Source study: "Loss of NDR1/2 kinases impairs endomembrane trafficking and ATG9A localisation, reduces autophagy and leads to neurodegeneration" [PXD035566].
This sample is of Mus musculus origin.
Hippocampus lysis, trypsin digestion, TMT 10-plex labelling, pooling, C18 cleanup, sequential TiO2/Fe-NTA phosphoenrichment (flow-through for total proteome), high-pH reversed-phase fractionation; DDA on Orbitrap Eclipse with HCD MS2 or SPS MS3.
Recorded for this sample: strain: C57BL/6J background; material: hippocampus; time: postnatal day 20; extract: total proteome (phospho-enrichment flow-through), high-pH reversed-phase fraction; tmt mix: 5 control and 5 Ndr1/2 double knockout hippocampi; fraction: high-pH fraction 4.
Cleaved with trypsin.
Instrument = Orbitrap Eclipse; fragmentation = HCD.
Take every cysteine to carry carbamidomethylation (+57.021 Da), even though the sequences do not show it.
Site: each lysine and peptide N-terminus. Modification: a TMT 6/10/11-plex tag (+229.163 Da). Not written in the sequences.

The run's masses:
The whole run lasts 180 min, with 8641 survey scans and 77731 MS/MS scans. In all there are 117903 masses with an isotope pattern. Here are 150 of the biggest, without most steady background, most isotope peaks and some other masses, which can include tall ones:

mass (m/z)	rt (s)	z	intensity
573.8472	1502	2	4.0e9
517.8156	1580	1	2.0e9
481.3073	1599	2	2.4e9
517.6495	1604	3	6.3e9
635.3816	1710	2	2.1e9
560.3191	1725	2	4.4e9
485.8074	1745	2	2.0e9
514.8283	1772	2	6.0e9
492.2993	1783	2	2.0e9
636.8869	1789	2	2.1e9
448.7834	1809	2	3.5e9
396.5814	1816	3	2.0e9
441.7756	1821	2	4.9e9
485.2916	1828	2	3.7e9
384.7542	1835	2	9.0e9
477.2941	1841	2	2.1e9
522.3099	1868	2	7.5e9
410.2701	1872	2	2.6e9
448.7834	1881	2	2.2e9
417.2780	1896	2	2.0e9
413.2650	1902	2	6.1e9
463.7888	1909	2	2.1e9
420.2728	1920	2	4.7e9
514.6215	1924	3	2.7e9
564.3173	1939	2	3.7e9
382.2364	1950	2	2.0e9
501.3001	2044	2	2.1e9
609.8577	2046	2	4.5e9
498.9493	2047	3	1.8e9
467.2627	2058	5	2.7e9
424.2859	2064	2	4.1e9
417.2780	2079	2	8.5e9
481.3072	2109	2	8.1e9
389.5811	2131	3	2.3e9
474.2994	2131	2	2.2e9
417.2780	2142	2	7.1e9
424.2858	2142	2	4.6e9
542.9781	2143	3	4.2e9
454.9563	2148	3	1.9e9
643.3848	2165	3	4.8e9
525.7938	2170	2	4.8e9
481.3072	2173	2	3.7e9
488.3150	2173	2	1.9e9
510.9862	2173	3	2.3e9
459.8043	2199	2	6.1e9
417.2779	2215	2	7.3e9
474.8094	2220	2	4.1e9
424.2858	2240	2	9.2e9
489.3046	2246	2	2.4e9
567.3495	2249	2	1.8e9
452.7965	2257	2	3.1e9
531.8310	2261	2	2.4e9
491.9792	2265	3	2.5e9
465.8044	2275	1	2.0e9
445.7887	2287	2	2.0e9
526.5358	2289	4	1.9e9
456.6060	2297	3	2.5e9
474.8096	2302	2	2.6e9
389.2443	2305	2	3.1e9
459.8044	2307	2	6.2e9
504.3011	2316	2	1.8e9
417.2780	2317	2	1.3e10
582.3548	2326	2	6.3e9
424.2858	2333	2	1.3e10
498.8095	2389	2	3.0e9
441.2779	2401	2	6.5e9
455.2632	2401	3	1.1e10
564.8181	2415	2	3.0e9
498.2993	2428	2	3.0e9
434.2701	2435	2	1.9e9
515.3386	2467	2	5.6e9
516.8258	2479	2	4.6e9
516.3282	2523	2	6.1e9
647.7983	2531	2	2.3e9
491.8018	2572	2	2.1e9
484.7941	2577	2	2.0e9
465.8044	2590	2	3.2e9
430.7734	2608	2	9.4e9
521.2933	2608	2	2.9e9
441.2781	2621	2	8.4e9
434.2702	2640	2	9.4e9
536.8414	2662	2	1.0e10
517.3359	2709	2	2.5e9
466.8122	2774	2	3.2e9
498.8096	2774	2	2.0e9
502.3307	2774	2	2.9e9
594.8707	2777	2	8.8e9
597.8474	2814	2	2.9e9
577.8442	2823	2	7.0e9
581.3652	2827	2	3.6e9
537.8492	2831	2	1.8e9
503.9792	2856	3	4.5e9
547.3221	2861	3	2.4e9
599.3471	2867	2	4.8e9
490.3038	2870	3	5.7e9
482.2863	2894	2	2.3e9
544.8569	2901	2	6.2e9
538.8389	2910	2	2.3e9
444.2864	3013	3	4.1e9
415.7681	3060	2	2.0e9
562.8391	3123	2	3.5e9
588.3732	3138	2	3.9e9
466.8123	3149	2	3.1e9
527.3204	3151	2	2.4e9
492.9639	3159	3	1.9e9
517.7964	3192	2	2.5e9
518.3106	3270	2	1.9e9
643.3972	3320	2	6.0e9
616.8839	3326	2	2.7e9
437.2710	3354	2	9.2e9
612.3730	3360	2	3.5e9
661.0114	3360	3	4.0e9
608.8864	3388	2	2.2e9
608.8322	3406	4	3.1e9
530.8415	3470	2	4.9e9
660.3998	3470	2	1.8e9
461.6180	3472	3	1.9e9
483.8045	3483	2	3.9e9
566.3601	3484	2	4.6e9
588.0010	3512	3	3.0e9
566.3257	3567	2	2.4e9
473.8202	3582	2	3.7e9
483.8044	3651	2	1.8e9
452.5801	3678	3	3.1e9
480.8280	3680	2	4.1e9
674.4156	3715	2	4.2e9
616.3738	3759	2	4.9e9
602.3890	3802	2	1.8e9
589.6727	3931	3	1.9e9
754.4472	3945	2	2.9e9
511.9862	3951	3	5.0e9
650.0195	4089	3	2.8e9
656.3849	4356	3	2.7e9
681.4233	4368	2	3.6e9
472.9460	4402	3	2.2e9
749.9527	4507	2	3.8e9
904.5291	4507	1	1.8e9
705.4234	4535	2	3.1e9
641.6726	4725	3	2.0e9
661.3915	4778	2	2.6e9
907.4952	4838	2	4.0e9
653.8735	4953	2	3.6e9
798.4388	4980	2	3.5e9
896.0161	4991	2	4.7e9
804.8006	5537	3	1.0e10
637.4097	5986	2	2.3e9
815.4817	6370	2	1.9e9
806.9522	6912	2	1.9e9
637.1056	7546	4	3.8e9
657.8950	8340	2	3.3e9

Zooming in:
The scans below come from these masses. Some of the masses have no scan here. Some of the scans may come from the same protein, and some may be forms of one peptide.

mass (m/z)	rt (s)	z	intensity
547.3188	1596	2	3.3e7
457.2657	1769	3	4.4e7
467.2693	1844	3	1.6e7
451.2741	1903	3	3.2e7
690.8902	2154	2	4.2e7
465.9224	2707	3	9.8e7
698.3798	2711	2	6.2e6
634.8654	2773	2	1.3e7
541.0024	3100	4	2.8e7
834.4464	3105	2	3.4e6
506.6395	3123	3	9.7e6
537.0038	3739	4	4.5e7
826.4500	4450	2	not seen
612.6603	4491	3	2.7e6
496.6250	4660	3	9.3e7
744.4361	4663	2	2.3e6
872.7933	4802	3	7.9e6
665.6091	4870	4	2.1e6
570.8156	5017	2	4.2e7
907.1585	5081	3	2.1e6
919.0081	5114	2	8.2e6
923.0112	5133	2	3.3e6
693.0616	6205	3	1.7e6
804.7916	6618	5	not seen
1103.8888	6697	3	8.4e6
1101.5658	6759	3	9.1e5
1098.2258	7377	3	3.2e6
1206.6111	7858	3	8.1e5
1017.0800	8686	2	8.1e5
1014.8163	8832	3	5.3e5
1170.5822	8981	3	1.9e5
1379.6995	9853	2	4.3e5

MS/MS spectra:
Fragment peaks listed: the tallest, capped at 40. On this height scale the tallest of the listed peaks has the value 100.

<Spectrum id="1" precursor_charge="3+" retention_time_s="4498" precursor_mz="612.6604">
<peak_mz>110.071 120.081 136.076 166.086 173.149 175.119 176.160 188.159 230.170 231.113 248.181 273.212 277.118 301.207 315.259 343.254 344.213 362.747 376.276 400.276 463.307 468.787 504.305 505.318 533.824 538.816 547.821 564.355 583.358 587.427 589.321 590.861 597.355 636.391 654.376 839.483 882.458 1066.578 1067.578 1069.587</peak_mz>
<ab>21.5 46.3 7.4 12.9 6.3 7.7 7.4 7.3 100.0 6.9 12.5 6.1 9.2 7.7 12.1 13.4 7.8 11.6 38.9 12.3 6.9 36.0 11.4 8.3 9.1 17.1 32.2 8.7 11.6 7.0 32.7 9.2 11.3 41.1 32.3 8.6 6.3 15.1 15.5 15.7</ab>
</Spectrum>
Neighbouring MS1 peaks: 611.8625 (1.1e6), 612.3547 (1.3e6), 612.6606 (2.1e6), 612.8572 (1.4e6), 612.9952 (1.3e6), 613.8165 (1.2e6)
Proposed sequence: not identified

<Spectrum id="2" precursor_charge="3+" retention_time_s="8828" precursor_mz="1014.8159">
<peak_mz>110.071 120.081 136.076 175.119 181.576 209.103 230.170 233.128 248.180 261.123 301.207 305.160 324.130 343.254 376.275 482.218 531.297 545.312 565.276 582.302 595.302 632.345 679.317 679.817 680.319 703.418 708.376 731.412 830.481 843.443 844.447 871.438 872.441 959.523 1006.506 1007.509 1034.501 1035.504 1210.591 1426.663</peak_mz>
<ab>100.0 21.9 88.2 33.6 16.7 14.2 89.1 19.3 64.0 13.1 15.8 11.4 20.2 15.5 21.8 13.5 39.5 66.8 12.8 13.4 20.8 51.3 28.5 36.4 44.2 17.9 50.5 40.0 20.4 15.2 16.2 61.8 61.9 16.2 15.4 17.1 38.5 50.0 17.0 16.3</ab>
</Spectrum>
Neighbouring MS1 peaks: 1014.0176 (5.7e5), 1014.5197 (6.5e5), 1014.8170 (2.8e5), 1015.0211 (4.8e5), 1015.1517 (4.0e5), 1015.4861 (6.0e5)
Proposed sequence: LSDYYYHADFLSEAALEENPYFR
Assignment confidence: probable
Source protein: Oxysterol-binding protein-related protein 8 (Osbpl8, B9EJ86)
Assignments:
ion	m/z
imm. H	110.07
imm. F	120.08
imm. Y	136.08
y(1)	175.12
int HA	209.10
whole tag	230.17
int PY-CO	233.13
int PY	261.12
y(2)-NH3	305.16
int HAD	324.13
b(1)	343.25
b(3)	545.31
y(4)-NH3	565.28
y(4)	582.30
b(9)(2+)	679.32
b(9)(2+) isotope	679.82
b(9)(2+) 2nd isotope	680.32
b(4)	708.38
a(5)	843.44
a(5) isotope	844.45
b(5)	871.44
b(5) isotope	872.44
a(6)	1006.51
a(6) isotope	1007.51
b(6)	1034.50
b(6) isotope	1035.50

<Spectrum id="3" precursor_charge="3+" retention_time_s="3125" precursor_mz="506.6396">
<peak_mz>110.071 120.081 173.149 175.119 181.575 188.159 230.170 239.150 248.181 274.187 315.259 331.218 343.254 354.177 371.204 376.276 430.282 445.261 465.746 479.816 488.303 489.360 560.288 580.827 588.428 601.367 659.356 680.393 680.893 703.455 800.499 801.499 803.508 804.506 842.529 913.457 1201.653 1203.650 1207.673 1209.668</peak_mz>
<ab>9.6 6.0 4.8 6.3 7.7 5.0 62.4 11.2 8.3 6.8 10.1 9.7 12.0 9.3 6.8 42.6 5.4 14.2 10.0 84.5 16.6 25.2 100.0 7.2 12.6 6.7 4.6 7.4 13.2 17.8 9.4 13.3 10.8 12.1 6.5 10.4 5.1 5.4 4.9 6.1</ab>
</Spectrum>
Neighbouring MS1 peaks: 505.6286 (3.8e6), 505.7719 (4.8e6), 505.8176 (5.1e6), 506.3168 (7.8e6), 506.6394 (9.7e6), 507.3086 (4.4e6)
Proposed sequence: TNDVRDVIK
Assignment confidence: confident
Source protein: ATPase WRNIP1 (Wrnip1, Q91XU0)
Assignments:
ion	m/z
whole tag	230.17
b(1)	331.22
int DVR	371.20
y(1)	376.28
y(5)(2+)	430.28
b(2)	445.26
b(6)(2+)	465.75
y(6)(2+)	479.82
y(2)	489.36
b(3)	560.29
y(3)	588.43
b(4)	659.36
y(4)	703.46
y(5)-NH3	842.53
b(6)-NH3	913.46

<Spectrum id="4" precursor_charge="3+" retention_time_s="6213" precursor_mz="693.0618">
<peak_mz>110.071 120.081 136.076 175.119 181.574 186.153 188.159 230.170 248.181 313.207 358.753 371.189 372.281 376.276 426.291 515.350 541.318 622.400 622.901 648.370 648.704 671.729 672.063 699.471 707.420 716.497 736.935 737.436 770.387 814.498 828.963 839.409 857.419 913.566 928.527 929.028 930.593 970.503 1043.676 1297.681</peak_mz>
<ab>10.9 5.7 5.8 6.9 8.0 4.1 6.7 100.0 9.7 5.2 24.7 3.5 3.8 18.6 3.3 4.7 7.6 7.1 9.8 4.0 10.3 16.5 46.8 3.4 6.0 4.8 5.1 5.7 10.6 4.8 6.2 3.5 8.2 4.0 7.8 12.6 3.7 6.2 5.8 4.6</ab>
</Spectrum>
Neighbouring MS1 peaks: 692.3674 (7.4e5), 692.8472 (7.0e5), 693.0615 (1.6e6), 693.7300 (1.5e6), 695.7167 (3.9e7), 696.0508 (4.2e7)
Proposed sequence: M[Oxidation]LDNDSILVDAIRK
Assignment confidence: probable
Source protein: CCR4-NOT transcription complex subunit 3 (Cnot3, Q8K0V4)
Assignments:
ion	m/z
whole tag	230.17
y(4)(2+)	358.75
y(1)	376.28
b(2)-CH4SO	426.29
y(2)-NH3	515.35
b(3)-CH4SO	541.32
y(9)(2+)	622.40
y(9)(2+) isotope	622.90
parent-CH4SO(3+)	671.73
y(4)-NH3	699.47
y(4)	716.50
y(11)(2+)	736.94
y(11)(2+) isotope	737.44
b(5)-CH4SO	770.39
y(5)-NH3	814.50
b(6)-CH4SO	857.42
y(6)-NH3	913.57
y(6)	930.59
b(7)-CH4SO	970.50
y(7)	1043.68
b(10)-CH4SO	1297.68

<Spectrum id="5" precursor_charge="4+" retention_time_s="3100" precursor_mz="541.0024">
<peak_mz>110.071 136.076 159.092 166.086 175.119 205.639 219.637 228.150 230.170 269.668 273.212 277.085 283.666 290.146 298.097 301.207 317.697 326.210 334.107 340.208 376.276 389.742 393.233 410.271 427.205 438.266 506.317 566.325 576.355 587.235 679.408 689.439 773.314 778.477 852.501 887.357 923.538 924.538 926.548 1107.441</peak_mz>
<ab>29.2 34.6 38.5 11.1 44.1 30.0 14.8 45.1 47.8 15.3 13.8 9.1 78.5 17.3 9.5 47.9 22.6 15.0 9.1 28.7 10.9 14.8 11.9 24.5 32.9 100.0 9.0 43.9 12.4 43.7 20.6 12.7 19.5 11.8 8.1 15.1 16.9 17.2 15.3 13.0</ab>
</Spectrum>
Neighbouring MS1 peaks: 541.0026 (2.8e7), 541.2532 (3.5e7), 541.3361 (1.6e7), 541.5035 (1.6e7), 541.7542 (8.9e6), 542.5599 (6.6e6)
Proposed sequence: AHQLVM[Oxidation]EGYNWCHDR
Assignment confidence: confident
Source protein: Serine/threonine-protein phosphatase 2A catalytic subunit alpha isoform (Ppp2ca, P63330) (or a close relative)
Assignments:
ion	m/z
imm. H	110.07
imm. Y	136.08
imm. W	159.09
y(1)	175.12
b(2)(2+)	219.64
whole tag	230.17
a(1)	273.21
int M[Oxidation]E	277.09
b(3)(2+)	283.67
y(2)	290.15
int CH	298.10
b(1)	301.21
int M[Oxidation]EG	334.11
b(4)(2+)	340.21
b(5)(2+)	389.74
a(2)	410.27
y(3)	427.21
b(2)	438.27
b(3)	566.33
y(4)	587.24
b(4)	679.41
y(5)	773.31
b(5)	778.48
y(6)	887.36
y(8)	1107.44

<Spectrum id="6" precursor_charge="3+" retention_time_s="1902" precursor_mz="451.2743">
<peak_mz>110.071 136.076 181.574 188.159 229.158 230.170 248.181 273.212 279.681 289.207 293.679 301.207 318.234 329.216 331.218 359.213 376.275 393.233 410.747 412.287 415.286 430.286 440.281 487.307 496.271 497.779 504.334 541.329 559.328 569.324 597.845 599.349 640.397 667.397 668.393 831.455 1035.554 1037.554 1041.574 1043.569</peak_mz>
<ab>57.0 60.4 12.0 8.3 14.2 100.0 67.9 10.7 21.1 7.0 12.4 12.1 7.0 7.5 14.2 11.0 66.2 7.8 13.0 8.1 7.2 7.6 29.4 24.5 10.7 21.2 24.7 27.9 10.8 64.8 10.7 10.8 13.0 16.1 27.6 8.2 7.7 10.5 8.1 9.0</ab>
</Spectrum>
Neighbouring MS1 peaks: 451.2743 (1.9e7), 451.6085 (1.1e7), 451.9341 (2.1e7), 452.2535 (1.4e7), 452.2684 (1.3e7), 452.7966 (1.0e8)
Proposed sequence: AREVYQK
Assignment confidence: confident
Source protein: Disks large-associated protein 1 (Dlgap1, Q9D415)
Assignments:
ion	m/z
imm. Y	136.08
b(2)(2+)	229.16
whole tag	230.17
a(1)	273.21
b(3)(2+)	293.68
b(1)	301.21
y(1)	376.28
b(2)-NH3	440.28
y(2)-NH3	487.31
y(2)	504.33
b(3)-NH3	569.32
y(3)	667.40
b(4)-NH3	668.39
b(5)-NH3	831.46

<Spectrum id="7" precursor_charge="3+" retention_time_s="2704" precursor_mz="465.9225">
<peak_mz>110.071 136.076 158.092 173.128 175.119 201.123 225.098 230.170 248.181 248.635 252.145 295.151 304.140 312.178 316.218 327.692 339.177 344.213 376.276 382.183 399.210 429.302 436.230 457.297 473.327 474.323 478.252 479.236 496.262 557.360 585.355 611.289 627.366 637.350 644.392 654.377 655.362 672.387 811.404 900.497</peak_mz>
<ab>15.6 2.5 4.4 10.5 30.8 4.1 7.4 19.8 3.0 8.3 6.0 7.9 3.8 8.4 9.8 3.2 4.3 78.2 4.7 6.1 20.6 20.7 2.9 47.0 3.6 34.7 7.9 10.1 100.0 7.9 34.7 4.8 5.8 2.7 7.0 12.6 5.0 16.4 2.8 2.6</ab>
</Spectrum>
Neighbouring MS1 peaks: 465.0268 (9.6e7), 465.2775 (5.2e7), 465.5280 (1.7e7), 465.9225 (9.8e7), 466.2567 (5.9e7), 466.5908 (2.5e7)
Proposed sequence: NLQSLDPSHR
Assignment confidence: confident
Source protein: Cholecystokinin (Cck, P09240)
Assignments:
ion	m/z
imm. H	110.07
y(1)-NH3	158.09
int SL-CO	173.13
y(1)	175.12
int SL	201.12
int SH	225.10
whole tag	230.17
y(4)(2+)	248.64
y(2)-NH3	295.15
y(2)	312.18
a(1)	316.22
b(1)	344.21
y(3)-NH3	382.18
y(3)	399.21
a(2)	429.30
b(2)	457.30
y(4)-H2O	478.25
y(4)-NH3	479.24
y(4)	496.26
a(3)	557.36
b(3)	585.36
y(5)	611.29
a(4)	644.39
b(4)-H2O	654.38
b(4)-NH3	655.36
b(4)	672.39
y(7)	811.40
b(6)	900.50

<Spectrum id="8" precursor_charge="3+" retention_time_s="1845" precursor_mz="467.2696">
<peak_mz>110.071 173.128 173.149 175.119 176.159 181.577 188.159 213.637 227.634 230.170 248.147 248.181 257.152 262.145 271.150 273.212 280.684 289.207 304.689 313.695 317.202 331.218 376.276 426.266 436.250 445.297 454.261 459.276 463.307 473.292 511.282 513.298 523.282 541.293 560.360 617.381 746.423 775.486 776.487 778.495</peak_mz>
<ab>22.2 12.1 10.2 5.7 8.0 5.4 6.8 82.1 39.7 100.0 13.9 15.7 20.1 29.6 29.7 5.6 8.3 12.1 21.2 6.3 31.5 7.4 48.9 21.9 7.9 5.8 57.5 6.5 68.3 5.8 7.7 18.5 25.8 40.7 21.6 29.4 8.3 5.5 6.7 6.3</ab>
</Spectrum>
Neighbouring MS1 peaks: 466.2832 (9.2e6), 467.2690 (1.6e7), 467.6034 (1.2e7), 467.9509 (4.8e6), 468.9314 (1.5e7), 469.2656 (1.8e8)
Proposed sequence: SHSLEGPSK
Assignment confidence: confident
Source protein: Disks large-associated protein 1 (Dlgap1, Q9D415)
Assignments:
ion	m/z
imm. H	110.07
b(2)(2+)	227.63
whole tag	230.17
b(3)-H2O(2+)	262.15
b(3)(2+)	271.15
y(3)(2+)	280.68
a(1)	289.21
b(1)	317.20
y(1)	376.28
a(2)	426.27
b(2)-H2O	436.25
y(2)-H2O	445.30
b(2)	454.26
y(2)	463.31
a(3)	513.30
b(3)-H2O	523.28
b(3)	541.29
y(3)	560.36
y(4)	617.38
y(5)	746.42

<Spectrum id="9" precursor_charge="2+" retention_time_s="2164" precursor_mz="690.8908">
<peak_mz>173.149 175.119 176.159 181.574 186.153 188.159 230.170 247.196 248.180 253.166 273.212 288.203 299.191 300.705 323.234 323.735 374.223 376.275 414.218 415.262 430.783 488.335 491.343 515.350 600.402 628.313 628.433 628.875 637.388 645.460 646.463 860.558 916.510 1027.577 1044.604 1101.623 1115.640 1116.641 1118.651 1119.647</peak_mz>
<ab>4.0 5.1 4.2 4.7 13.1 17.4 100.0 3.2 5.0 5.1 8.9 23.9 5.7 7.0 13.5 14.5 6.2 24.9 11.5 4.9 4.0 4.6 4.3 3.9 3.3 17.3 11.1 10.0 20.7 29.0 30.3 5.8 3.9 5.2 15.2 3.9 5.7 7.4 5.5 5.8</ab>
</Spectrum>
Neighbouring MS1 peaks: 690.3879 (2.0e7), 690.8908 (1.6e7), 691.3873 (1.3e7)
Proposed sequence: not identified

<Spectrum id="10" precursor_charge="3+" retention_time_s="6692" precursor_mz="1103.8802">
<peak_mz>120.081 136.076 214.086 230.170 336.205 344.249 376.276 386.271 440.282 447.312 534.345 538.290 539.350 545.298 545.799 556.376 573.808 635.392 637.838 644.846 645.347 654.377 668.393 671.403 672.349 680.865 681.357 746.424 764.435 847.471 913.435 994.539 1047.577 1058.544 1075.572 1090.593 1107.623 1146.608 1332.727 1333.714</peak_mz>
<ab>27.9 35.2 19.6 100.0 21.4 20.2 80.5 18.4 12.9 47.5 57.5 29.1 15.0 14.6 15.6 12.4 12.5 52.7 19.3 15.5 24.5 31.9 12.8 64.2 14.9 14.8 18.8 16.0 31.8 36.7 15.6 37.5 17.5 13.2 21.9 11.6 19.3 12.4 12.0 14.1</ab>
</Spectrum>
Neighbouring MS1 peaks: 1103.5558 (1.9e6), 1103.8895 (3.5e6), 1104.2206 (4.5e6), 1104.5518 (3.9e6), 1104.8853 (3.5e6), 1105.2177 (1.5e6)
Proposed sequence: RAVEFQEAQAYADDN[Deamidated]SLLFM[Oxidation]ETSAK
Assignment confidence: possible
Not ruled out: RAVEFQEAQ[Deamidated]AYADDNSLLFM[Oxidation]ETSAK, unlikely; RAVEFQ[Deamidated]EAQAYADDNSLLFM[Oxidation]ETSAK, unlikely
Source protein: Ras-related protein Rab-5C (Rab5c, P35278), if the peptide is right
Assignments for the first candidate:
ion	m/z
imm. F	120.08
imm. Y	136.08
whole tag	230.17
y(1)	376.28
b(1)	386.27
b(2)-NH3	440.28
y(2)	447.31
y(3)	534.35
b(3)-NH3	539.35
b(7)(2+)	545.30
b(7)(2+) isotope	545.80
b(3)	556.38
y(4)	635.39
b(9)(2+)	644.85
b(9)(2+) isotope	645.35
b(4)-NH3	668.39
y(5)-H2O	746.42
y(5)	764.44
y(6)-CH4SO	847.47
y(7)-CH4SO	994.54
y(7)	1058.54
y(8)-CH4SO	1107.62

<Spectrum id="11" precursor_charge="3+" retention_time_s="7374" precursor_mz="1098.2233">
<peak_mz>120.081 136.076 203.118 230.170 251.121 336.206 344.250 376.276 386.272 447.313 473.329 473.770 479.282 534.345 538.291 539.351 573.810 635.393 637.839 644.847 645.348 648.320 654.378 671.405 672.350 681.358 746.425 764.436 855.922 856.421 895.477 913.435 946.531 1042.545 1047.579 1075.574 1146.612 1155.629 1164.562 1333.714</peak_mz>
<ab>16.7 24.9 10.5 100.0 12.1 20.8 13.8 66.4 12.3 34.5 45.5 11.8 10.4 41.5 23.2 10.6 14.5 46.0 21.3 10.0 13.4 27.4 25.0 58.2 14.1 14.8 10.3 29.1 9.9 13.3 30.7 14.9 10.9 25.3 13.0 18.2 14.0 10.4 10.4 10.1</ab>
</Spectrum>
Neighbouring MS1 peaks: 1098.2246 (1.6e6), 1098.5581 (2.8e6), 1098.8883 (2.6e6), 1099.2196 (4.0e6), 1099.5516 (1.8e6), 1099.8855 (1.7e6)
Proposed sequence: RAVEFQEAQAYADDNSLLFMETSAK
Assignment confidence: probable
Source protein: Ras-related protein Rab-5C (Rab5c, P35278)
Assignments:
ion	m/z
imm. F	120.08
imm. Y	136.08
whole tag	230.17
y(1)	376.28
b(1)	386.27
y(2)	447.31
y(3)	534.35
b(3)-NH3	539.35
y(4)	635.39
b(9)(2+)	644.85
b(9)(2+) isotope	645.35
y(5)-H2O	746.43
y(5)	764.44
y(6)	895.48
y(7)	1042.55
y(8)	1155.63

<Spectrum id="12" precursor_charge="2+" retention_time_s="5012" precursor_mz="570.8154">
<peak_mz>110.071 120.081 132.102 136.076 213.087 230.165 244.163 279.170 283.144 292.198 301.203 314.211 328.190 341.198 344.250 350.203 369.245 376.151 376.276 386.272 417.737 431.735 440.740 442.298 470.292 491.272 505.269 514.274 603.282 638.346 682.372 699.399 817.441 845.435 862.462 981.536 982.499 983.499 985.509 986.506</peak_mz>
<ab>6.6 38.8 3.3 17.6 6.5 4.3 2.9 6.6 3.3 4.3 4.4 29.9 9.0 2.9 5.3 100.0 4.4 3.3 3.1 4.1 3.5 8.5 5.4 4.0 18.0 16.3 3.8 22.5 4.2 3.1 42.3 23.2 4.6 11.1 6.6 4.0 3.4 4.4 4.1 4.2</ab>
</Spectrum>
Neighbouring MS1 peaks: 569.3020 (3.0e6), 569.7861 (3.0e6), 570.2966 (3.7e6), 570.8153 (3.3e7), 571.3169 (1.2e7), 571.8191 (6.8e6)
Proposed sequence: RTPDYFL
Assignment confidence: confident
Source protein: Serine/threonine-protein phosphatase 2A catalytic subunit alpha isoform (Ppp2ca, P63330) (or a close relative)
Assignments:
ion	m/z
imm. F	120.08
y(1)	132.10
imm. Y	136.08
int PD	213.09
y(2)	279.17
b(4)-H2O(2+)	341.20
b(4)(2+)	350.20
int PDY	376.15
b(1)	386.27
b(5)(2+)	431.74
b(2)-NH3	470.29
b(6)(2+)	505.27
b(4)-NH3	682.37
b(4)	699.40
b(5)-NH3	845.44
b(5)	862.46

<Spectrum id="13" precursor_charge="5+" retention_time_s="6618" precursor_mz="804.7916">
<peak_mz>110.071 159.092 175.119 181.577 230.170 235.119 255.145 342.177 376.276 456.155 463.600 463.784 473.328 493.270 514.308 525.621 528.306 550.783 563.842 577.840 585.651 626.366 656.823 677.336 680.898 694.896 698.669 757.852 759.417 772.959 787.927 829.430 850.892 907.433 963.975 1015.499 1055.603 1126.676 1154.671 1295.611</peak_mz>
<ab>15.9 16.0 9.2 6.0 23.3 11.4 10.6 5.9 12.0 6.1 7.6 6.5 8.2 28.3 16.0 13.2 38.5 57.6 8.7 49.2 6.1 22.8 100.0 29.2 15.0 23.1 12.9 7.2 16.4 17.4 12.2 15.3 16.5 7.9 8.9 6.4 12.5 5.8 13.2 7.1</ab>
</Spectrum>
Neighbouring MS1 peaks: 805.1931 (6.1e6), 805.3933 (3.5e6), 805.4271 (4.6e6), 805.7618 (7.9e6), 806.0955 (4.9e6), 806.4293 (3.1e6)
Proposed sequence: ALDRLQEVPHEGPM[Oxidation]CDLLWSDPDDRGGWGISPR
Assignment confidence: confident
Source protein: Serine/threonine-protein phosphatase 2A catalytic subunit alpha isoform (Ppp2ca, P63330) (or a close relative)
Assignments:
ion	m/z
imm. H	110.07
imm. W	159.09
y(1)	175.12
whole tag	230.17
int PH	235.12
y(2)-NH3	255.15
y(3)-NH3	342.18
b(10)(3+)	463.60
b(6)(2+)	463.78
y(9)(2+)	493.27
b(12)(3+)	525.62
b(7)(2+)	528.31
y(10)(2+)	550.78
b(8)(2+)	577.84
b(9)(2+)	626.37
y(12)(2+)	656.82
b(10)(2+)	694.90
b(16)(3+)	698.67
y(14)(2+)	757.85
b(11)(2+)	759.42
b(12)(2+)	787.93
y(8)	829.43
y(15)(2+)	850.89
y(16)(2+)	907.43
y(17)(2+)	963.98
b(7)	1055.60
a(8)	1126.68
b(8)	1154.67
y(12)-NH3	1295.61

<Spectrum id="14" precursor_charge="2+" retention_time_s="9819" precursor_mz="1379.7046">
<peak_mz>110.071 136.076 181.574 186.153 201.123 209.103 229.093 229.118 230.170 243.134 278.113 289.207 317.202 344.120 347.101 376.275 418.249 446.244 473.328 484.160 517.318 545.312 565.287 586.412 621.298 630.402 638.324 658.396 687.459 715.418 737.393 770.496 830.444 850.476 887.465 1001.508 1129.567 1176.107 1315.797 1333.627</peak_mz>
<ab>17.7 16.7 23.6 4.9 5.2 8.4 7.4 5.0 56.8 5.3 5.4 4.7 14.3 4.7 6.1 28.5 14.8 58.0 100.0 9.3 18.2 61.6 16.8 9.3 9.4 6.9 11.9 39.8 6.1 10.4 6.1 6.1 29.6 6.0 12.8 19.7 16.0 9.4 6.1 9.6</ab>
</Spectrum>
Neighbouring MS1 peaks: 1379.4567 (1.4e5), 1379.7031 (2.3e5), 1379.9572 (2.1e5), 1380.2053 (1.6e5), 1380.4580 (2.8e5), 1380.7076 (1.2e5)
Proposed sequence: not identified

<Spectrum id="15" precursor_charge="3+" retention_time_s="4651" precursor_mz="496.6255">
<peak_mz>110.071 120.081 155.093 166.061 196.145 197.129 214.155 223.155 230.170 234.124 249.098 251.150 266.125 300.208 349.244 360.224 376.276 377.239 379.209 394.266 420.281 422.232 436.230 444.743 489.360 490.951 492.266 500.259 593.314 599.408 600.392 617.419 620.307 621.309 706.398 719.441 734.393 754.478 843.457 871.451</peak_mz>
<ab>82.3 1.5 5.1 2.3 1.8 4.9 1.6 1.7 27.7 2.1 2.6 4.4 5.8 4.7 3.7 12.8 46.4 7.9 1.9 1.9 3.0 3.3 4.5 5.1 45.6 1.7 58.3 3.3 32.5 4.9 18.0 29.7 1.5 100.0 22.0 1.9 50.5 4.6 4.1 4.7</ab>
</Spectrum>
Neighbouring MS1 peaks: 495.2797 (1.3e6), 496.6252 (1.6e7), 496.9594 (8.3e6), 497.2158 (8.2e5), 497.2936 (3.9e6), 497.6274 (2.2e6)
Proposed sequence: FDELHQLK
Assignment confidence: confident
Source protein: Disks large-associated protein 1 (Dlgap1, Q9D415) (or a close relative)
Assignments:
ion	m/z
imm. H	110.07
imm. F	120.08
int LH-CO	223.16
whole tag	230.17
int LH	251.15
int HQ	266.13
a(1)	349.24
y(1)	376.28
b(1)	377.24
int LHQ	379.21
b(5)(2+)	436.23
y(2)	489.36
parent-NH3(3+)	490.95
b(2)	492.27
b(6)(2+)	500.26
a(3)	593.31
y(3)-H2O	599.41
y(3)-NH3	600.39
y(3)	617.42
b(3)	621.31
a(4)	706.40
b(4)	734.39
y(4)	754.48
a(5)	843.46
b(5)	871.45

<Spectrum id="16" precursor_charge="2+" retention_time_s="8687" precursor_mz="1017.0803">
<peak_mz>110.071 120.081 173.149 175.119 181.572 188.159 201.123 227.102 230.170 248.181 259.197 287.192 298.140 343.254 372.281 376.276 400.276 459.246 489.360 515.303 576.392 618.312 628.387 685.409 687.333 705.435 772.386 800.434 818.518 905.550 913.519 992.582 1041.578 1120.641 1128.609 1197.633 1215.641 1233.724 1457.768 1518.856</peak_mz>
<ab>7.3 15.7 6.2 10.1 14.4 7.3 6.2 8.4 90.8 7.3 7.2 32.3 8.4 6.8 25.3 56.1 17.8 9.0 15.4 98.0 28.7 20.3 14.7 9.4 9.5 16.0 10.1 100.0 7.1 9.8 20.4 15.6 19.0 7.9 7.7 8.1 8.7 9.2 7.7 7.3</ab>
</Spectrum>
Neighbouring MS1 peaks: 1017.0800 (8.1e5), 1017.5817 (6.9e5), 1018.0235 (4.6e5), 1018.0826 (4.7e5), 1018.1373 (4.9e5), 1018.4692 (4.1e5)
Proposed sequence: GIDLGDIQSSIESIK
Assignment confidence: confident
Source protein: Oxysterol-binding protein-related protein 8 (Osbpl8, B9EJ86)
Assignments:
ion	m/z
int SI	201.12
whole tag	230.17
a(1)	259.20
b(1)	287.19
a(2)	372.28
y(1)	376.28
b(2)	400.28
y(2)	489.36
b(3)	515.30
y(3)	576.39
b(4)	628.39
b(5)	685.41
y(4)	705.44
b(6)	800.43
y(5)	818.52
y(6)	905.55
b(7)	913.52
y(7)	992.58
b(8)	1041.58
y(8)	1120.64
b(9)	1128.61
b(10)-H2O	1197.63
b(10)	1215.64
y(9)	1233.72
b(12)	1457.77
y(12)	1518.86

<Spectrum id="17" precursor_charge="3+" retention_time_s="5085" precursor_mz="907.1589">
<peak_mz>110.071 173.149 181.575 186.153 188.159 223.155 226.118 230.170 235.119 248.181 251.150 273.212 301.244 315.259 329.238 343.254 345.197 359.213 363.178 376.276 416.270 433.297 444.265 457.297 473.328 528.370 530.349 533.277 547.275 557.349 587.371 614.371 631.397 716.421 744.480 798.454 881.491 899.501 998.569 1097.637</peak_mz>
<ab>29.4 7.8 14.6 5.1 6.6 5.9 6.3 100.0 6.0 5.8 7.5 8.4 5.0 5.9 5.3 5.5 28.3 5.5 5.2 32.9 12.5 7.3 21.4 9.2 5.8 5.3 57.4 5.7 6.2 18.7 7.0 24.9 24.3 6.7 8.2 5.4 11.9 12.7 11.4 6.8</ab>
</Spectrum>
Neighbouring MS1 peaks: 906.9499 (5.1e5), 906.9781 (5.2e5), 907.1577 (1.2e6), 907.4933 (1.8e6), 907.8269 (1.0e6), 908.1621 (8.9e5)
Proposed sequence: DVLGPSTVVANSDEPQHLTPGK
Assignment confidence: confident
Source protein: Oxysterol-binding protein-related protein 8 (Osbpl8, B9EJ86)
Assignments:
ion	m/z
imm. H	110.07
int HL-CO	223.16
int PQ	226.12
whole tag	230.17
int HL	251.15
b(1)	345.20
int PQH	363.18
y(1)	376.28
a(2)	416.27
y(2)	433.30
b(2)	444.27
y(3)	530.35
b(3)	557.35
b(4)	614.37
y(4)	631.40
y(5)	744.48
b(6)	798.45
b(7)-H2O	881.49
b(7)	899.50
b(8)	998.57
b(9)	1097.64

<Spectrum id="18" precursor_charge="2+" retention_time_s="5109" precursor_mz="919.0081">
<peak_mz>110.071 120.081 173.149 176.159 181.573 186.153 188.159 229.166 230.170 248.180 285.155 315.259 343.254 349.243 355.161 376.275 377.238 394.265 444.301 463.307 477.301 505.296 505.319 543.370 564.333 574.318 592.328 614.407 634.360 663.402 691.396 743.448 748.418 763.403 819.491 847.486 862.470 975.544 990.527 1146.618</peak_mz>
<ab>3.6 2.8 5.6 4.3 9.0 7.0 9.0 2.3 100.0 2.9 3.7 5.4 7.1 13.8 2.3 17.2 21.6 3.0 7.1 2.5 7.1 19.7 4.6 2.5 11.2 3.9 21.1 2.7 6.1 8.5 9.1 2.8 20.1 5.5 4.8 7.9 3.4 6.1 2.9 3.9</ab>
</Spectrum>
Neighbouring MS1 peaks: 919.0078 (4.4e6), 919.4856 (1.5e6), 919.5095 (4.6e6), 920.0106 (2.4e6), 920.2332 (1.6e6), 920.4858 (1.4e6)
Proposed sequence: FQSVGVQVEEEK
Assignment confidence: confident
Source protein: Disks large-associated protein 1 (Dlgap1, Q9D415)
Assignments:
ion	m/z
imm. F	120.08
whole tag	230.17
int GVQ	285.16
a(1)	349.24
y(1)	376.28
b(1)	377.24
a(2)	477.30
b(2)	505.30
y(2)	505.32
a(3)	564.33
b(3)-H2O	574.32
b(3)	592.33
y(3)	634.36
a(4)	663.40
b(4)	691.40
b(5)	748.42
y(4)	763.40
a(6)	819.49
b(6)	847.49
y(5)	862.47
b(7)	975.54
y(6)	990.53
y(8)	1146.62

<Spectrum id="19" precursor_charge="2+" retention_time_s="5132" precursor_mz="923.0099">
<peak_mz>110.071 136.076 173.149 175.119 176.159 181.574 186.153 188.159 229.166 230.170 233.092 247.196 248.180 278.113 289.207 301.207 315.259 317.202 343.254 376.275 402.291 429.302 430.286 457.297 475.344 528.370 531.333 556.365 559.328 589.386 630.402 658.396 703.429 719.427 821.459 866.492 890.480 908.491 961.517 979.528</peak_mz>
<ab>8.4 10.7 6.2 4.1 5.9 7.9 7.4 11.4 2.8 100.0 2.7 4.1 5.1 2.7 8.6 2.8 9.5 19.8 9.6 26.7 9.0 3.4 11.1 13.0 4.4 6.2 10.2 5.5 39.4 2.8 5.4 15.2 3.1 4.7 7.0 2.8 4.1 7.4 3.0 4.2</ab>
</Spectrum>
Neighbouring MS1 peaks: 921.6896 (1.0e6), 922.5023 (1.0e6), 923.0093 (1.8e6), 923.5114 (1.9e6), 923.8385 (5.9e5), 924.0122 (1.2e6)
Proposed sequence: SIEVYSAYNNVK
Assignment confidence: confident
Source protein: ATPase WRNIP1 (Wrnip1, Q91XU0)
Assignments:
ion	m/z
imm. Y	136.08
whole tag	230.17
int YN	278.11
a(1)	289.21
b(1)	317.20
y(1)	376.28
a(2)	402.29
b(2)	430.29
y(2)	475.34
a(3)	531.33
b(3)	559.33
y(3)	589.39
a(4)	630.40
b(4)	658.40
y(4)	703.43
b(5)	821.46
y(5)	866.49
b(6)-H2O	890.48
b(6)	908.49
b(7)-H2O	961.52
b(7)	979.53

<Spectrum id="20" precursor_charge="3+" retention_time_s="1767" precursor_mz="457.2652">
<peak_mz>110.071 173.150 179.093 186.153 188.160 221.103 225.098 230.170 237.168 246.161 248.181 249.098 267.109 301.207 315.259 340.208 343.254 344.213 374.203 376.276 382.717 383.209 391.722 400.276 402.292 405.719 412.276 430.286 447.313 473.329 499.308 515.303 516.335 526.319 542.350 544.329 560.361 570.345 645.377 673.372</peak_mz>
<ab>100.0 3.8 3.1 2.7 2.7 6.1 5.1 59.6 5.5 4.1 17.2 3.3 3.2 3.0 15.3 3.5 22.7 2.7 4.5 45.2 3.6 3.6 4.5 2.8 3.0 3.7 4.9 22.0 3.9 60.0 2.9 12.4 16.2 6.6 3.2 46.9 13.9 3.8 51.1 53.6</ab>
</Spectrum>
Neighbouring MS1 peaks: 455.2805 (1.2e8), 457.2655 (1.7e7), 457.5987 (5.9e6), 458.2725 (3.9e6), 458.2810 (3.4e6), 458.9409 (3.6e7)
Proposed sequence: ISNEHSPK
Assignment confidence: confident
Source protein: Disks large-associated protein 1 (Dlgap1, Q9D415)
Assignments:
ion	m/z
imm. H	110.07
int HS	225.10
whole tag	230.17
y(2)(2+)	237.17
int EH-H2O	249.10
int EH	267.11
a(1)	315.26
y(4)-H2O(2+)	340.21
b(1)	343.25
y(1)	376.28
a(2)	402.29
b(5)(2+)	405.72
b(2)-H2O	412.28
b(2)	430.29
y(2)	473.33
a(3)	516.34
b(3)-H2O	526.32
y(3)-H2O	542.35
b(3)	544.33
y(3)	560.36
a(4)	645.38
b(4)	673.37

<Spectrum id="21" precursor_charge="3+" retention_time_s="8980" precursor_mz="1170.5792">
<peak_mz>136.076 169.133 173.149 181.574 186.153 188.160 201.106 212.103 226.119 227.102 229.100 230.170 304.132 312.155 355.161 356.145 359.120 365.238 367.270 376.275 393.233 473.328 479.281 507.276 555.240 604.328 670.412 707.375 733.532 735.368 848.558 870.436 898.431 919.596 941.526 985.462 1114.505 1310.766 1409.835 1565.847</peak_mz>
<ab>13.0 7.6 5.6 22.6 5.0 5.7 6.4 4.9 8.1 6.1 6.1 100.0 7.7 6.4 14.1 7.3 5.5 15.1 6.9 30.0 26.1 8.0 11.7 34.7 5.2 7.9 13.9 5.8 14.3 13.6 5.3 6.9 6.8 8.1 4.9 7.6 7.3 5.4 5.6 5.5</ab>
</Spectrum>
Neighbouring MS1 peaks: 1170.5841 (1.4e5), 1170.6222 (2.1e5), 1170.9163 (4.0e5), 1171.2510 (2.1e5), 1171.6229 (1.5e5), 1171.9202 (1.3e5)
Proposed sequence: YNPMYSEPVDQDYLPEELRGVDFFK
Assignment confidence: probable
Source protein: ATPase WRNIP1 (Wrnip1, Q91XU0)
Assignments:
ion	m/z
imm. Y	136.08
int PM-CO	201.11
int NP	212.10
int EP	227.10
int PM	229.10
whole tag	230.17
int PVD	312.16
int PEE	356.15
int DQD	359.12
a(1)	365.24
y(1)	376.28
b(1)	393.23
a(2)	479.28
b(2)	507.28
int PVDQD	555.24
b(3)	604.33
y(3)	670.41
a(4)	707.38
b(4)	735.37
a(5)	870.44
b(5)	898.43
y(6)	941.53
b(6)	985.46
b(7)	1114.51
y(11)	1565.85

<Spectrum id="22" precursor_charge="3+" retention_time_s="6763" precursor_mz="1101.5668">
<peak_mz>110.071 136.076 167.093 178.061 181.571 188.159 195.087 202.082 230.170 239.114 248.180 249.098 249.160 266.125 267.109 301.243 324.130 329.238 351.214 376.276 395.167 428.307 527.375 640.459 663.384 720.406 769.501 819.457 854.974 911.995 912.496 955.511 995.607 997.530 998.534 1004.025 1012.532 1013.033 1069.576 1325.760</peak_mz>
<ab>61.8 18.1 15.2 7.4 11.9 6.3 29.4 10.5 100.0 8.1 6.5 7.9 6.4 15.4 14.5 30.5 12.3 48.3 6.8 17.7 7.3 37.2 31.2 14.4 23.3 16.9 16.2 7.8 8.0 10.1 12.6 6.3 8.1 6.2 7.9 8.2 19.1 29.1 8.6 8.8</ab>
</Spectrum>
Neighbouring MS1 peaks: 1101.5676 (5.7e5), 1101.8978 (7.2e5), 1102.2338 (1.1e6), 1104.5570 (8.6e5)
Proposed sequence: VVVLESRPTDNPTANSNLYILAGHENSY
Assignment confidence: probable
Source protein: Mitogen-activated protein kinase kinase kinase kinase 3 (Map4k3, Q99JP0)
Assignments:
ion	m/z
imm. H	110.07
imm. Y	136.08
int GH-CO	167.09
int GH	195.09
int NS	202.08
whole tag	230.17
int HE-CO	239.11
int HE-H2O	249.10
int AGH	266.13
int HE	267.11
a(1)	301.24
int GHE	324.13
b(1)	329.24
int AGHE	395.17
b(2)	428.31
b(3)	527.38
b(4)	640.46
b(10)(2+)	663.38
b(11)(2+)	720.41
b(5)	769.50
b(13)(2+)	819.46
b(14)(2+)	854.97
b(15)(2+)	912.00
b(15)(2+) isotope	912.50
b(16)(2+)	955.51
b(7)-NH3	995.61
b(17)-NH3(2+)	1004.03
b(17)(2+)	1012.53
b(17)(2+) isotope	1013.03
b(10)	1325.76

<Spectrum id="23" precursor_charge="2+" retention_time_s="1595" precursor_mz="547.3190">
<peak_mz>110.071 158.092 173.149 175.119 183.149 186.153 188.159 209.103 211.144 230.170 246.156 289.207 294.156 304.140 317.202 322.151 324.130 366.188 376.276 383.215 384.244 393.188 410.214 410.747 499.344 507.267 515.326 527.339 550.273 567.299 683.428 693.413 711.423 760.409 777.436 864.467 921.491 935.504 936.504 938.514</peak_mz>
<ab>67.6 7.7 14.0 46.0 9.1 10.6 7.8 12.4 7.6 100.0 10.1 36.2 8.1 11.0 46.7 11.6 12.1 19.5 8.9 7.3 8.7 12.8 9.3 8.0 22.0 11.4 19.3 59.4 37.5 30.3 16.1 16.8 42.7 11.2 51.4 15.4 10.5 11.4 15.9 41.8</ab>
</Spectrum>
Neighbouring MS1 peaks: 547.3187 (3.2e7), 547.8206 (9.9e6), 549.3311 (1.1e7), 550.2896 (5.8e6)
Proposed sequence: SPLPSHAR
Assignment confidence: confident
Source protein: Isoform 4 of Myelin basic protein (Mbp, P04370-4)
Assignments:
ion	m/z
imm. H	110.07
y(1)-NH3	158.09
y(1)	175.12
int PL-CO	183.15
int HA	209.10
int PL	211.14
whole tag	230.17
y(2)	246.16
a(1)	289.21
int PSH-H2O	304.14
b(1)	317.20
int PSH	322.15
y(3)-NH3	366.19
y(3)	383.22
int PSHA	393.19
a(3)	499.34
b(3)	527.34
y(5)-NH3	550.27
y(5)	567.30
a(5)	683.43
b(5)-H2O	693.41
b(5)	711.42
y(7)-NH3	760.41
y(7)	777.44

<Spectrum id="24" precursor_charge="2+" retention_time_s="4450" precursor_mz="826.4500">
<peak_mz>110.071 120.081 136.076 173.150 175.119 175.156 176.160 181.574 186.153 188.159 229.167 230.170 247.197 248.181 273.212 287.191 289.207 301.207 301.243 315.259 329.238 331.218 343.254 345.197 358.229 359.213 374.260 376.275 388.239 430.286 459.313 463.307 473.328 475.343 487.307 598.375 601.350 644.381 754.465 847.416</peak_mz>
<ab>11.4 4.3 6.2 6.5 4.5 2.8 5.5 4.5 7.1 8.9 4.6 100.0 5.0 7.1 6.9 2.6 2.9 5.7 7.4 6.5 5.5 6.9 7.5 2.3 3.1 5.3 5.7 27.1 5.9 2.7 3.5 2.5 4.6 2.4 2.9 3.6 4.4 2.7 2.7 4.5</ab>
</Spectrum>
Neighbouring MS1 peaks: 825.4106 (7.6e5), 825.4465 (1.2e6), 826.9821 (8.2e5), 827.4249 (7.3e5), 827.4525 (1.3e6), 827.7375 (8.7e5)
Proposed sequence: ASVNMDQAMVK
Assignment confidence: confident
Source protein: Disks large-associated protein 1 (Dlgap1, Q9D415)
Assignments:
ion	m/z
whole tag	230.17
a(1)	273.21
b(1)	301.21
y(1)	376.28
b(2)	388.24
a(3)	459.31
y(2)	475.34
b(3)	487.31
b(4)	601.35
b(6)	847.42

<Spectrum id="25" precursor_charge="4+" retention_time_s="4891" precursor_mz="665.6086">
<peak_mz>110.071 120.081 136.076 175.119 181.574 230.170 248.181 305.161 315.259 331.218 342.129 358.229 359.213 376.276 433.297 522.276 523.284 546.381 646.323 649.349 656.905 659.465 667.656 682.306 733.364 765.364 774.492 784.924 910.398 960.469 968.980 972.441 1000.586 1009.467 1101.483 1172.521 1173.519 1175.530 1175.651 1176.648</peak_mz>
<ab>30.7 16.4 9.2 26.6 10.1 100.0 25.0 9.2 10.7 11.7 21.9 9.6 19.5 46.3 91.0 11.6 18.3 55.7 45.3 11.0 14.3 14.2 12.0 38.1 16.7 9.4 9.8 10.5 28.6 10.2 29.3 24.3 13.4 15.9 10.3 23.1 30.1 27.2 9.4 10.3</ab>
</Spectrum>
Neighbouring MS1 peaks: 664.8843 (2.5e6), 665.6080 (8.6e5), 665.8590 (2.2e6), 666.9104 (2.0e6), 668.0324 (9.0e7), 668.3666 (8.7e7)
Proposed sequence: LM[Oxidation]EREERENNLPEDILGK
Assignment confidence: probable
Source protein: Disks large-associated protein 1 (Dlgap1, Q9D415)
Assignments:
ion	m/z
whole tag	230.17
a(1)	315.26
int PED	342.13
y(1)	376.28
y(2)	433.30
y(3)	546.38
y(4)	659.47
b(14)(3+)	667.66
b(10)-NH3(2+)	765.36
y(5)	774.49
y(7)	1000.59
Likely also present: EYCPMVFR/2 at m/z 665.83, with y(1) 175.12, b(2) 522.28, y(5) 649.35, b(3) 682.31, b(5) 910.40, y(7) 972.44, b(6) 1009.47

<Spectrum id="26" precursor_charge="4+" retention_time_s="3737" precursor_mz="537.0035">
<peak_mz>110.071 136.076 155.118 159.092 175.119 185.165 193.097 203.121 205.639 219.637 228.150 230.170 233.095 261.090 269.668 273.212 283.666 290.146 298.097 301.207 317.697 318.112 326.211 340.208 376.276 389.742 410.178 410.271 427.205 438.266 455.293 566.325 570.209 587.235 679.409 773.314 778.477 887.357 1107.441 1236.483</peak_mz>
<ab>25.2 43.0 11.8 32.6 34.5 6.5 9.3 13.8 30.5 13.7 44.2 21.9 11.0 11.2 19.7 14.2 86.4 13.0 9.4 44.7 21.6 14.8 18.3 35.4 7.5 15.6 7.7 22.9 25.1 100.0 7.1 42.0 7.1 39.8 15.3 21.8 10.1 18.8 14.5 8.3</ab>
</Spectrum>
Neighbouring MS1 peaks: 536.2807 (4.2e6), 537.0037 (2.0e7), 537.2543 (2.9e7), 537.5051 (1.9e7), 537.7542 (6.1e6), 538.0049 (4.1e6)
Against scan 5, the neutral mass is about 16.00 Da lighter. Recurring here: that scan's b(5)(2+), y(1), y(2), y(3), y(4), y(5), y(6) and y(8).
Proposed sequence: AHQLVMEGYNWCHDR
Assignment confidence: confident
Source protein: Serine/threonine-protein phosphatase 2A catalytic subunit alpha isoform (Ppp2ca, P63330) (or a close relative)
Assignments:
ion	m/z
imm. H	110.07
imm. Y	136.08
imm. W	159.09
y(1)	175.12
b(2)(2+)	219.64
whole tag	230.17
int ME-CO	233.10
int ME	261.09
a(1)	273.21
b(3)(2+)	283.67
y(2)	290.15
int CH	298.10
b(1)	301.21
int MEG	318.11
b(4)(2+)	340.21
b(5)(2+)	389.74
y(3)-NH3	410.18
a(2)	410.27
y(3)	427.21
b(2)	438.27
b(3)	566.33
y(4)-NH3	570.21
y(4)	587.24
b(4)	679.41
y(5)	773.31
b(5)	778.48
y(6)	887.36
y(8)	1107.44
y(9)	1236.48

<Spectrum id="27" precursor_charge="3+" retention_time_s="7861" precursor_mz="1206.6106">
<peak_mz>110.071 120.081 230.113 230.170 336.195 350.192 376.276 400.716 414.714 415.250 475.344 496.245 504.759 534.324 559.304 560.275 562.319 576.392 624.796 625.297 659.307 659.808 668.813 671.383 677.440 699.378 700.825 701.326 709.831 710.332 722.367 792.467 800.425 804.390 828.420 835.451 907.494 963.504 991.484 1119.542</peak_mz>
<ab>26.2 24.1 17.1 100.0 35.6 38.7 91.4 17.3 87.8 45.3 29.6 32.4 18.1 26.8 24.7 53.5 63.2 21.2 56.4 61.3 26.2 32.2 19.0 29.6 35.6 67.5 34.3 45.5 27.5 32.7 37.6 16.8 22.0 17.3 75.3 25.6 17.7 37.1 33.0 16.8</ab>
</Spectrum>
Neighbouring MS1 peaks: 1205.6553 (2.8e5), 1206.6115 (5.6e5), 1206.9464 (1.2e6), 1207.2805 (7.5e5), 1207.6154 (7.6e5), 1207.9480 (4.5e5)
Proposed sequence: GQFHEYQESTIGAAFLTQTVCLDDTTVK
Assignment confidence: probable
Source protein: Ras-related protein Rab-5C (Rab5c, P35278)
Assignments:
ion	m/z
imm. H	110.07
imm. F	120.08
int TQ	230.11
whole tag	230.17
b(4)(2+)	350.19
y(1)	376.28
b(5)(2+)	414.71
b(2)	415.25
y(2)	475.34
b(6)(2+)	496.25
a(3)	534.32
b(7)(2+)	560.28
b(3)	562.32
y(3)	576.39
b(8)(2+)	624.80
b(8)(2+) isotope	625.30
b(9)-H2O(2+)	659.31
b(9)-H2O(2+) isotope	659.81
a(4)	671.38
y(4)	677.44
b(4)	699.38
b(10)-H2O(2+)	709.83
b(10)-H2O(2+) isotope	710.33
y(5)	792.47
a(5)	800.43
b(5)	828.42
y(6)	907.49
b(6)	991.48
b(7)	1119.54

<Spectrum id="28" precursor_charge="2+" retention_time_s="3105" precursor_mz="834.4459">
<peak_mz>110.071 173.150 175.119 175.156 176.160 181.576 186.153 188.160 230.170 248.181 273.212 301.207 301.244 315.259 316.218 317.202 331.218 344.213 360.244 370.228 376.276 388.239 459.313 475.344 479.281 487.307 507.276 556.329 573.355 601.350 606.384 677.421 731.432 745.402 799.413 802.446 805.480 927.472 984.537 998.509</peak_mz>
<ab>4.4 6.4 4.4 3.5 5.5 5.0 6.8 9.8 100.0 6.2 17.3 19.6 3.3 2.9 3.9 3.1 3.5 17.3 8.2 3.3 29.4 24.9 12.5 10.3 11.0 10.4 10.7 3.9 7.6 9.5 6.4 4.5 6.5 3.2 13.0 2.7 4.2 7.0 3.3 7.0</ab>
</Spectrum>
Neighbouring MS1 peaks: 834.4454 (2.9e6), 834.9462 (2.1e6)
Against scan 24, this peptide measures about 15.99 Da heavier. Recurring here: scan 24's b(1), b(2), b(3), b(4), y(1) and y(2).
Proposed sequence: ASVNM[Oxidation]DQAMVK
Assignment confidence: confident
Source protein: Disks large-associated protein 1 (Dlgap1, Q9D415)
Assignments:
ion	m/z
whole tag	230.17
a(1)	273.21
b(1)	301.21
a(2)	360.24
b(2)-H2O	370.23
y(1)	376.28
b(2)	388.24
a(3)	459.31
y(2)	475.34
b(3)	487.31
a(4)	573.36
b(4)	601.35
y(3)	606.38
y(4)	677.42
b(6)-CH4SO	799.41
parent-CH4SO(2+)	802.45
y(5)	805.48
b(7)-CH4SO	927.47
b(8)-CH4SO	998.51

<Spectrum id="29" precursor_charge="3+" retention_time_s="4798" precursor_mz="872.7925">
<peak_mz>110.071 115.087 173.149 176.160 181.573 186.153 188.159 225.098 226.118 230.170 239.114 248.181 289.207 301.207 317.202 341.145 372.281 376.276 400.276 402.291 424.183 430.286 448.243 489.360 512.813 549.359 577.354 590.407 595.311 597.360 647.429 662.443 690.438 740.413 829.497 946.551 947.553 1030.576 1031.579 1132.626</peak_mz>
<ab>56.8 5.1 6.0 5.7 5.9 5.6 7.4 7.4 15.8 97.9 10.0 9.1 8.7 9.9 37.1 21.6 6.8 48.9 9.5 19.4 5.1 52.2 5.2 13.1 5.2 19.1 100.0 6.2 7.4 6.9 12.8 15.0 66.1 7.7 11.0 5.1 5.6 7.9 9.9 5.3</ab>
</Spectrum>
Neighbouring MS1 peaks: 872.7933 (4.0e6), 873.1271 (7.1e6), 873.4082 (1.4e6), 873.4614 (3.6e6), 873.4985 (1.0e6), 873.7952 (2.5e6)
Proposed sequence: SIFIPQDTHSAEDGNQGTIK
Assignment confidence: confident
Source protein: Mitogen-activated protein kinase kinase kinase kinase 3 (Map4k3, Q99JP0)
Assignments:
ion	m/z
imm. H	110.07
int HS	225.10
int PQ	226.12
whole tag	230.17
int TH	239.11
a(1)	289.21
b(1)	317.20
int PQD	341.15
y(1)	376.28
a(2)	402.29
b(2)	430.29
y(2)	489.36
a(3)	549.36
b(3)	577.35
y(3)	590.41
y(4)	647.43
a(4)	662.44
b(4)	690.44
y(7)	946.55
y(7) isotope	947.55
b(7)	1030.58
b(7) isotope	1031.58

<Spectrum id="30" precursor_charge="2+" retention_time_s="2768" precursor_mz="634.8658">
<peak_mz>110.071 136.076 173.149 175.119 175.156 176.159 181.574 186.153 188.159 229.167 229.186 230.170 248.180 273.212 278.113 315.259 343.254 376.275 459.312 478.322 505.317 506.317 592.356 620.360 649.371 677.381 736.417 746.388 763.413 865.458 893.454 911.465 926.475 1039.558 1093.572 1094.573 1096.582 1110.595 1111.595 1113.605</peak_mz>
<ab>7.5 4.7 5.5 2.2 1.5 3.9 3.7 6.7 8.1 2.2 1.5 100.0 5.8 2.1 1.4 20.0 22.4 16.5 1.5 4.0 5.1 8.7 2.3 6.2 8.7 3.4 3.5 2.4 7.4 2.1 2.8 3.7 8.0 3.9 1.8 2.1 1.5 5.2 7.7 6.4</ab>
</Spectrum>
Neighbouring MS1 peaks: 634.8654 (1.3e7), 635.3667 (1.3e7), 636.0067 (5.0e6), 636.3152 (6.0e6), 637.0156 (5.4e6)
Proposed sequence: LYNGSEK
Assignment confidence: confident
Source protein: Oxysterol-binding protein-related protein 8 (Osbpl8, B9EJ86)
Assignments:
ion	m/z
imm. Y	136.08
whole tag	230.17
a(1)	315.26
b(1)	343.25
y(1)	376.28
a(2)	478.32
y(2)	505.32
b(2)	506.32
b(3)	620.36
y(4)	649.37
b(4)	677.38
y(5)-NH3	746.39
y(5)	763.41
a(6)	865.46
b(6)	893.45
y(6)	926.48

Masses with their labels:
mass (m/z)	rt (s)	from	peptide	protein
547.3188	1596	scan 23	SPLPSHAR	Mbp
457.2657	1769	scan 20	ISNEHSPK	Dlgap1
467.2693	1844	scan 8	SHSLEGPSK	Dlgap1
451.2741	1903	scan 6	AREVYQK	Dlgap1
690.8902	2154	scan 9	not assigned	-
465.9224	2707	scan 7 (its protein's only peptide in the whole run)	NLQSLDPSHR	Cck (rests on one peptide)
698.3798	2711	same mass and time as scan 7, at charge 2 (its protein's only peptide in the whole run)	NLQSLDPSHR	Cck (rests on one peptide)
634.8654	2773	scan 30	LYNGSEK	Osbpl8
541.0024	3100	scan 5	AHQLVM[Oxidation]EGYNWCHDR	Ppp2ca (or a close relative)
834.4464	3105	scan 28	ASVNM[Oxidation]DQAMVK	Dlgap1
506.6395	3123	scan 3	TNDVRDVIK	Wrnip1
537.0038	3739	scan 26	AHQLVMEGYNWCHDR	Ppp2ca (or a close relative)
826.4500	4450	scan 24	ASVNMDQAMVK	Dlgap1
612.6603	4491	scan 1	not assigned	-
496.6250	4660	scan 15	FDELHQLK	Dlgap1 (or a close relative)
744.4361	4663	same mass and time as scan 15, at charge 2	FDELHQLK	Dlgap1 (or a close relative)
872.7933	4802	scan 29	SIFIPQDTHSAEDGNQGTIK	Map4k3
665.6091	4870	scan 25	LM[Oxidation]EREERENNLPEDILGK	Dlgap1
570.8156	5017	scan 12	RTPDYFL	Ppp2ca (or a close relative)
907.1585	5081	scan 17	DVLGPSTVVANSDEPQHLTPGK	Osbpl8
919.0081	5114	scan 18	FQSVGVQVEEEK	Dlgap1
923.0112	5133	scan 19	SIEVYSAYNNVK	Wrnip1
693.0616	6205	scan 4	M[Oxidation]LDNDSILVDAIRK	Cnot3
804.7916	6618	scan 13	ALDRLQEVPHEGPM[Oxidation]CDLLWSDPDDRGGWGISPR	Ppp2ca (or a close relative)
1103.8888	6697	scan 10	RAVEFQEAQAYADDN[Deamidated]SLLFM[Oxidation]ETSAK (only a guess)	Rab5c, if the peptide is right
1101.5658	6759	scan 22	VVVLESRPTDNPTANSNLYILAGHENSY	Map4k3
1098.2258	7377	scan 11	RAVEFQEAQAYADDNSLLFMETSAK	Rab5c
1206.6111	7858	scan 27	GQFHEYQESTIGAAFLTQTVCLDDTTVK	Rab5c
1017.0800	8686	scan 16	GIDLGDIQSSIESIK	Osbpl8
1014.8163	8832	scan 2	LSDYYYHADFLSEAALEENPYFR	Osbpl8
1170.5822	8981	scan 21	YNPMYSEPVDQDYLPEELRGVDFFK	Wrnip1
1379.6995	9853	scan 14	not assigned	-

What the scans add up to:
- Scans 2, 16, 17 and 30: 4 peptides of Oxysterol-binding protein-related protein 8 (Osbpl8, B9EJ86). These scans cover residues 21-42, 101-107, 439-461 and 824-838 of its 889 residues.
- Scans 3, 19 and 21: 3 peptides of ATPase WRNIP1 (Wrnip1, Q91XU0). These scans cover residues 297-305, 585-596 and 632-656 of its 660 residues.
- Scans 5, 12, 13 and 26: 3 peptides of Serine/threonine-protein phosphatase 2A catalytic subunit alpha isoform (Ppp2ca, P63330). These scans cover residues 182-214, 240-254 and 303-309 of its 309 residues. Each could also come from a close relative.
- Scans 6, 8, 15, 18, 20, 24, 25 and 28: 7 peptides of Disks large-associated protein 1 (Dlgap1, Q9D415). These scans cover residues 152-160, 294-311, 398-405, 689-700, 828-845 and 903-910 of its 992 residues. 1 of the peptides could also come from a close relative.
- Scans 11 and 27: 2 peptides of Ras-related protein Rab-5C (Rab5c, P35278). These scans cover residues 44-71 and 142-166 of its 216 residues. Scan 10 may belong here too.
- Scans 22 and 29: 2 peptides of Mitogen-activated protein kinase kinase kinase kinase 3 (Map4k3, Q99JP0). These scans cover residues 441-460 and 867-894 of its 894 residues.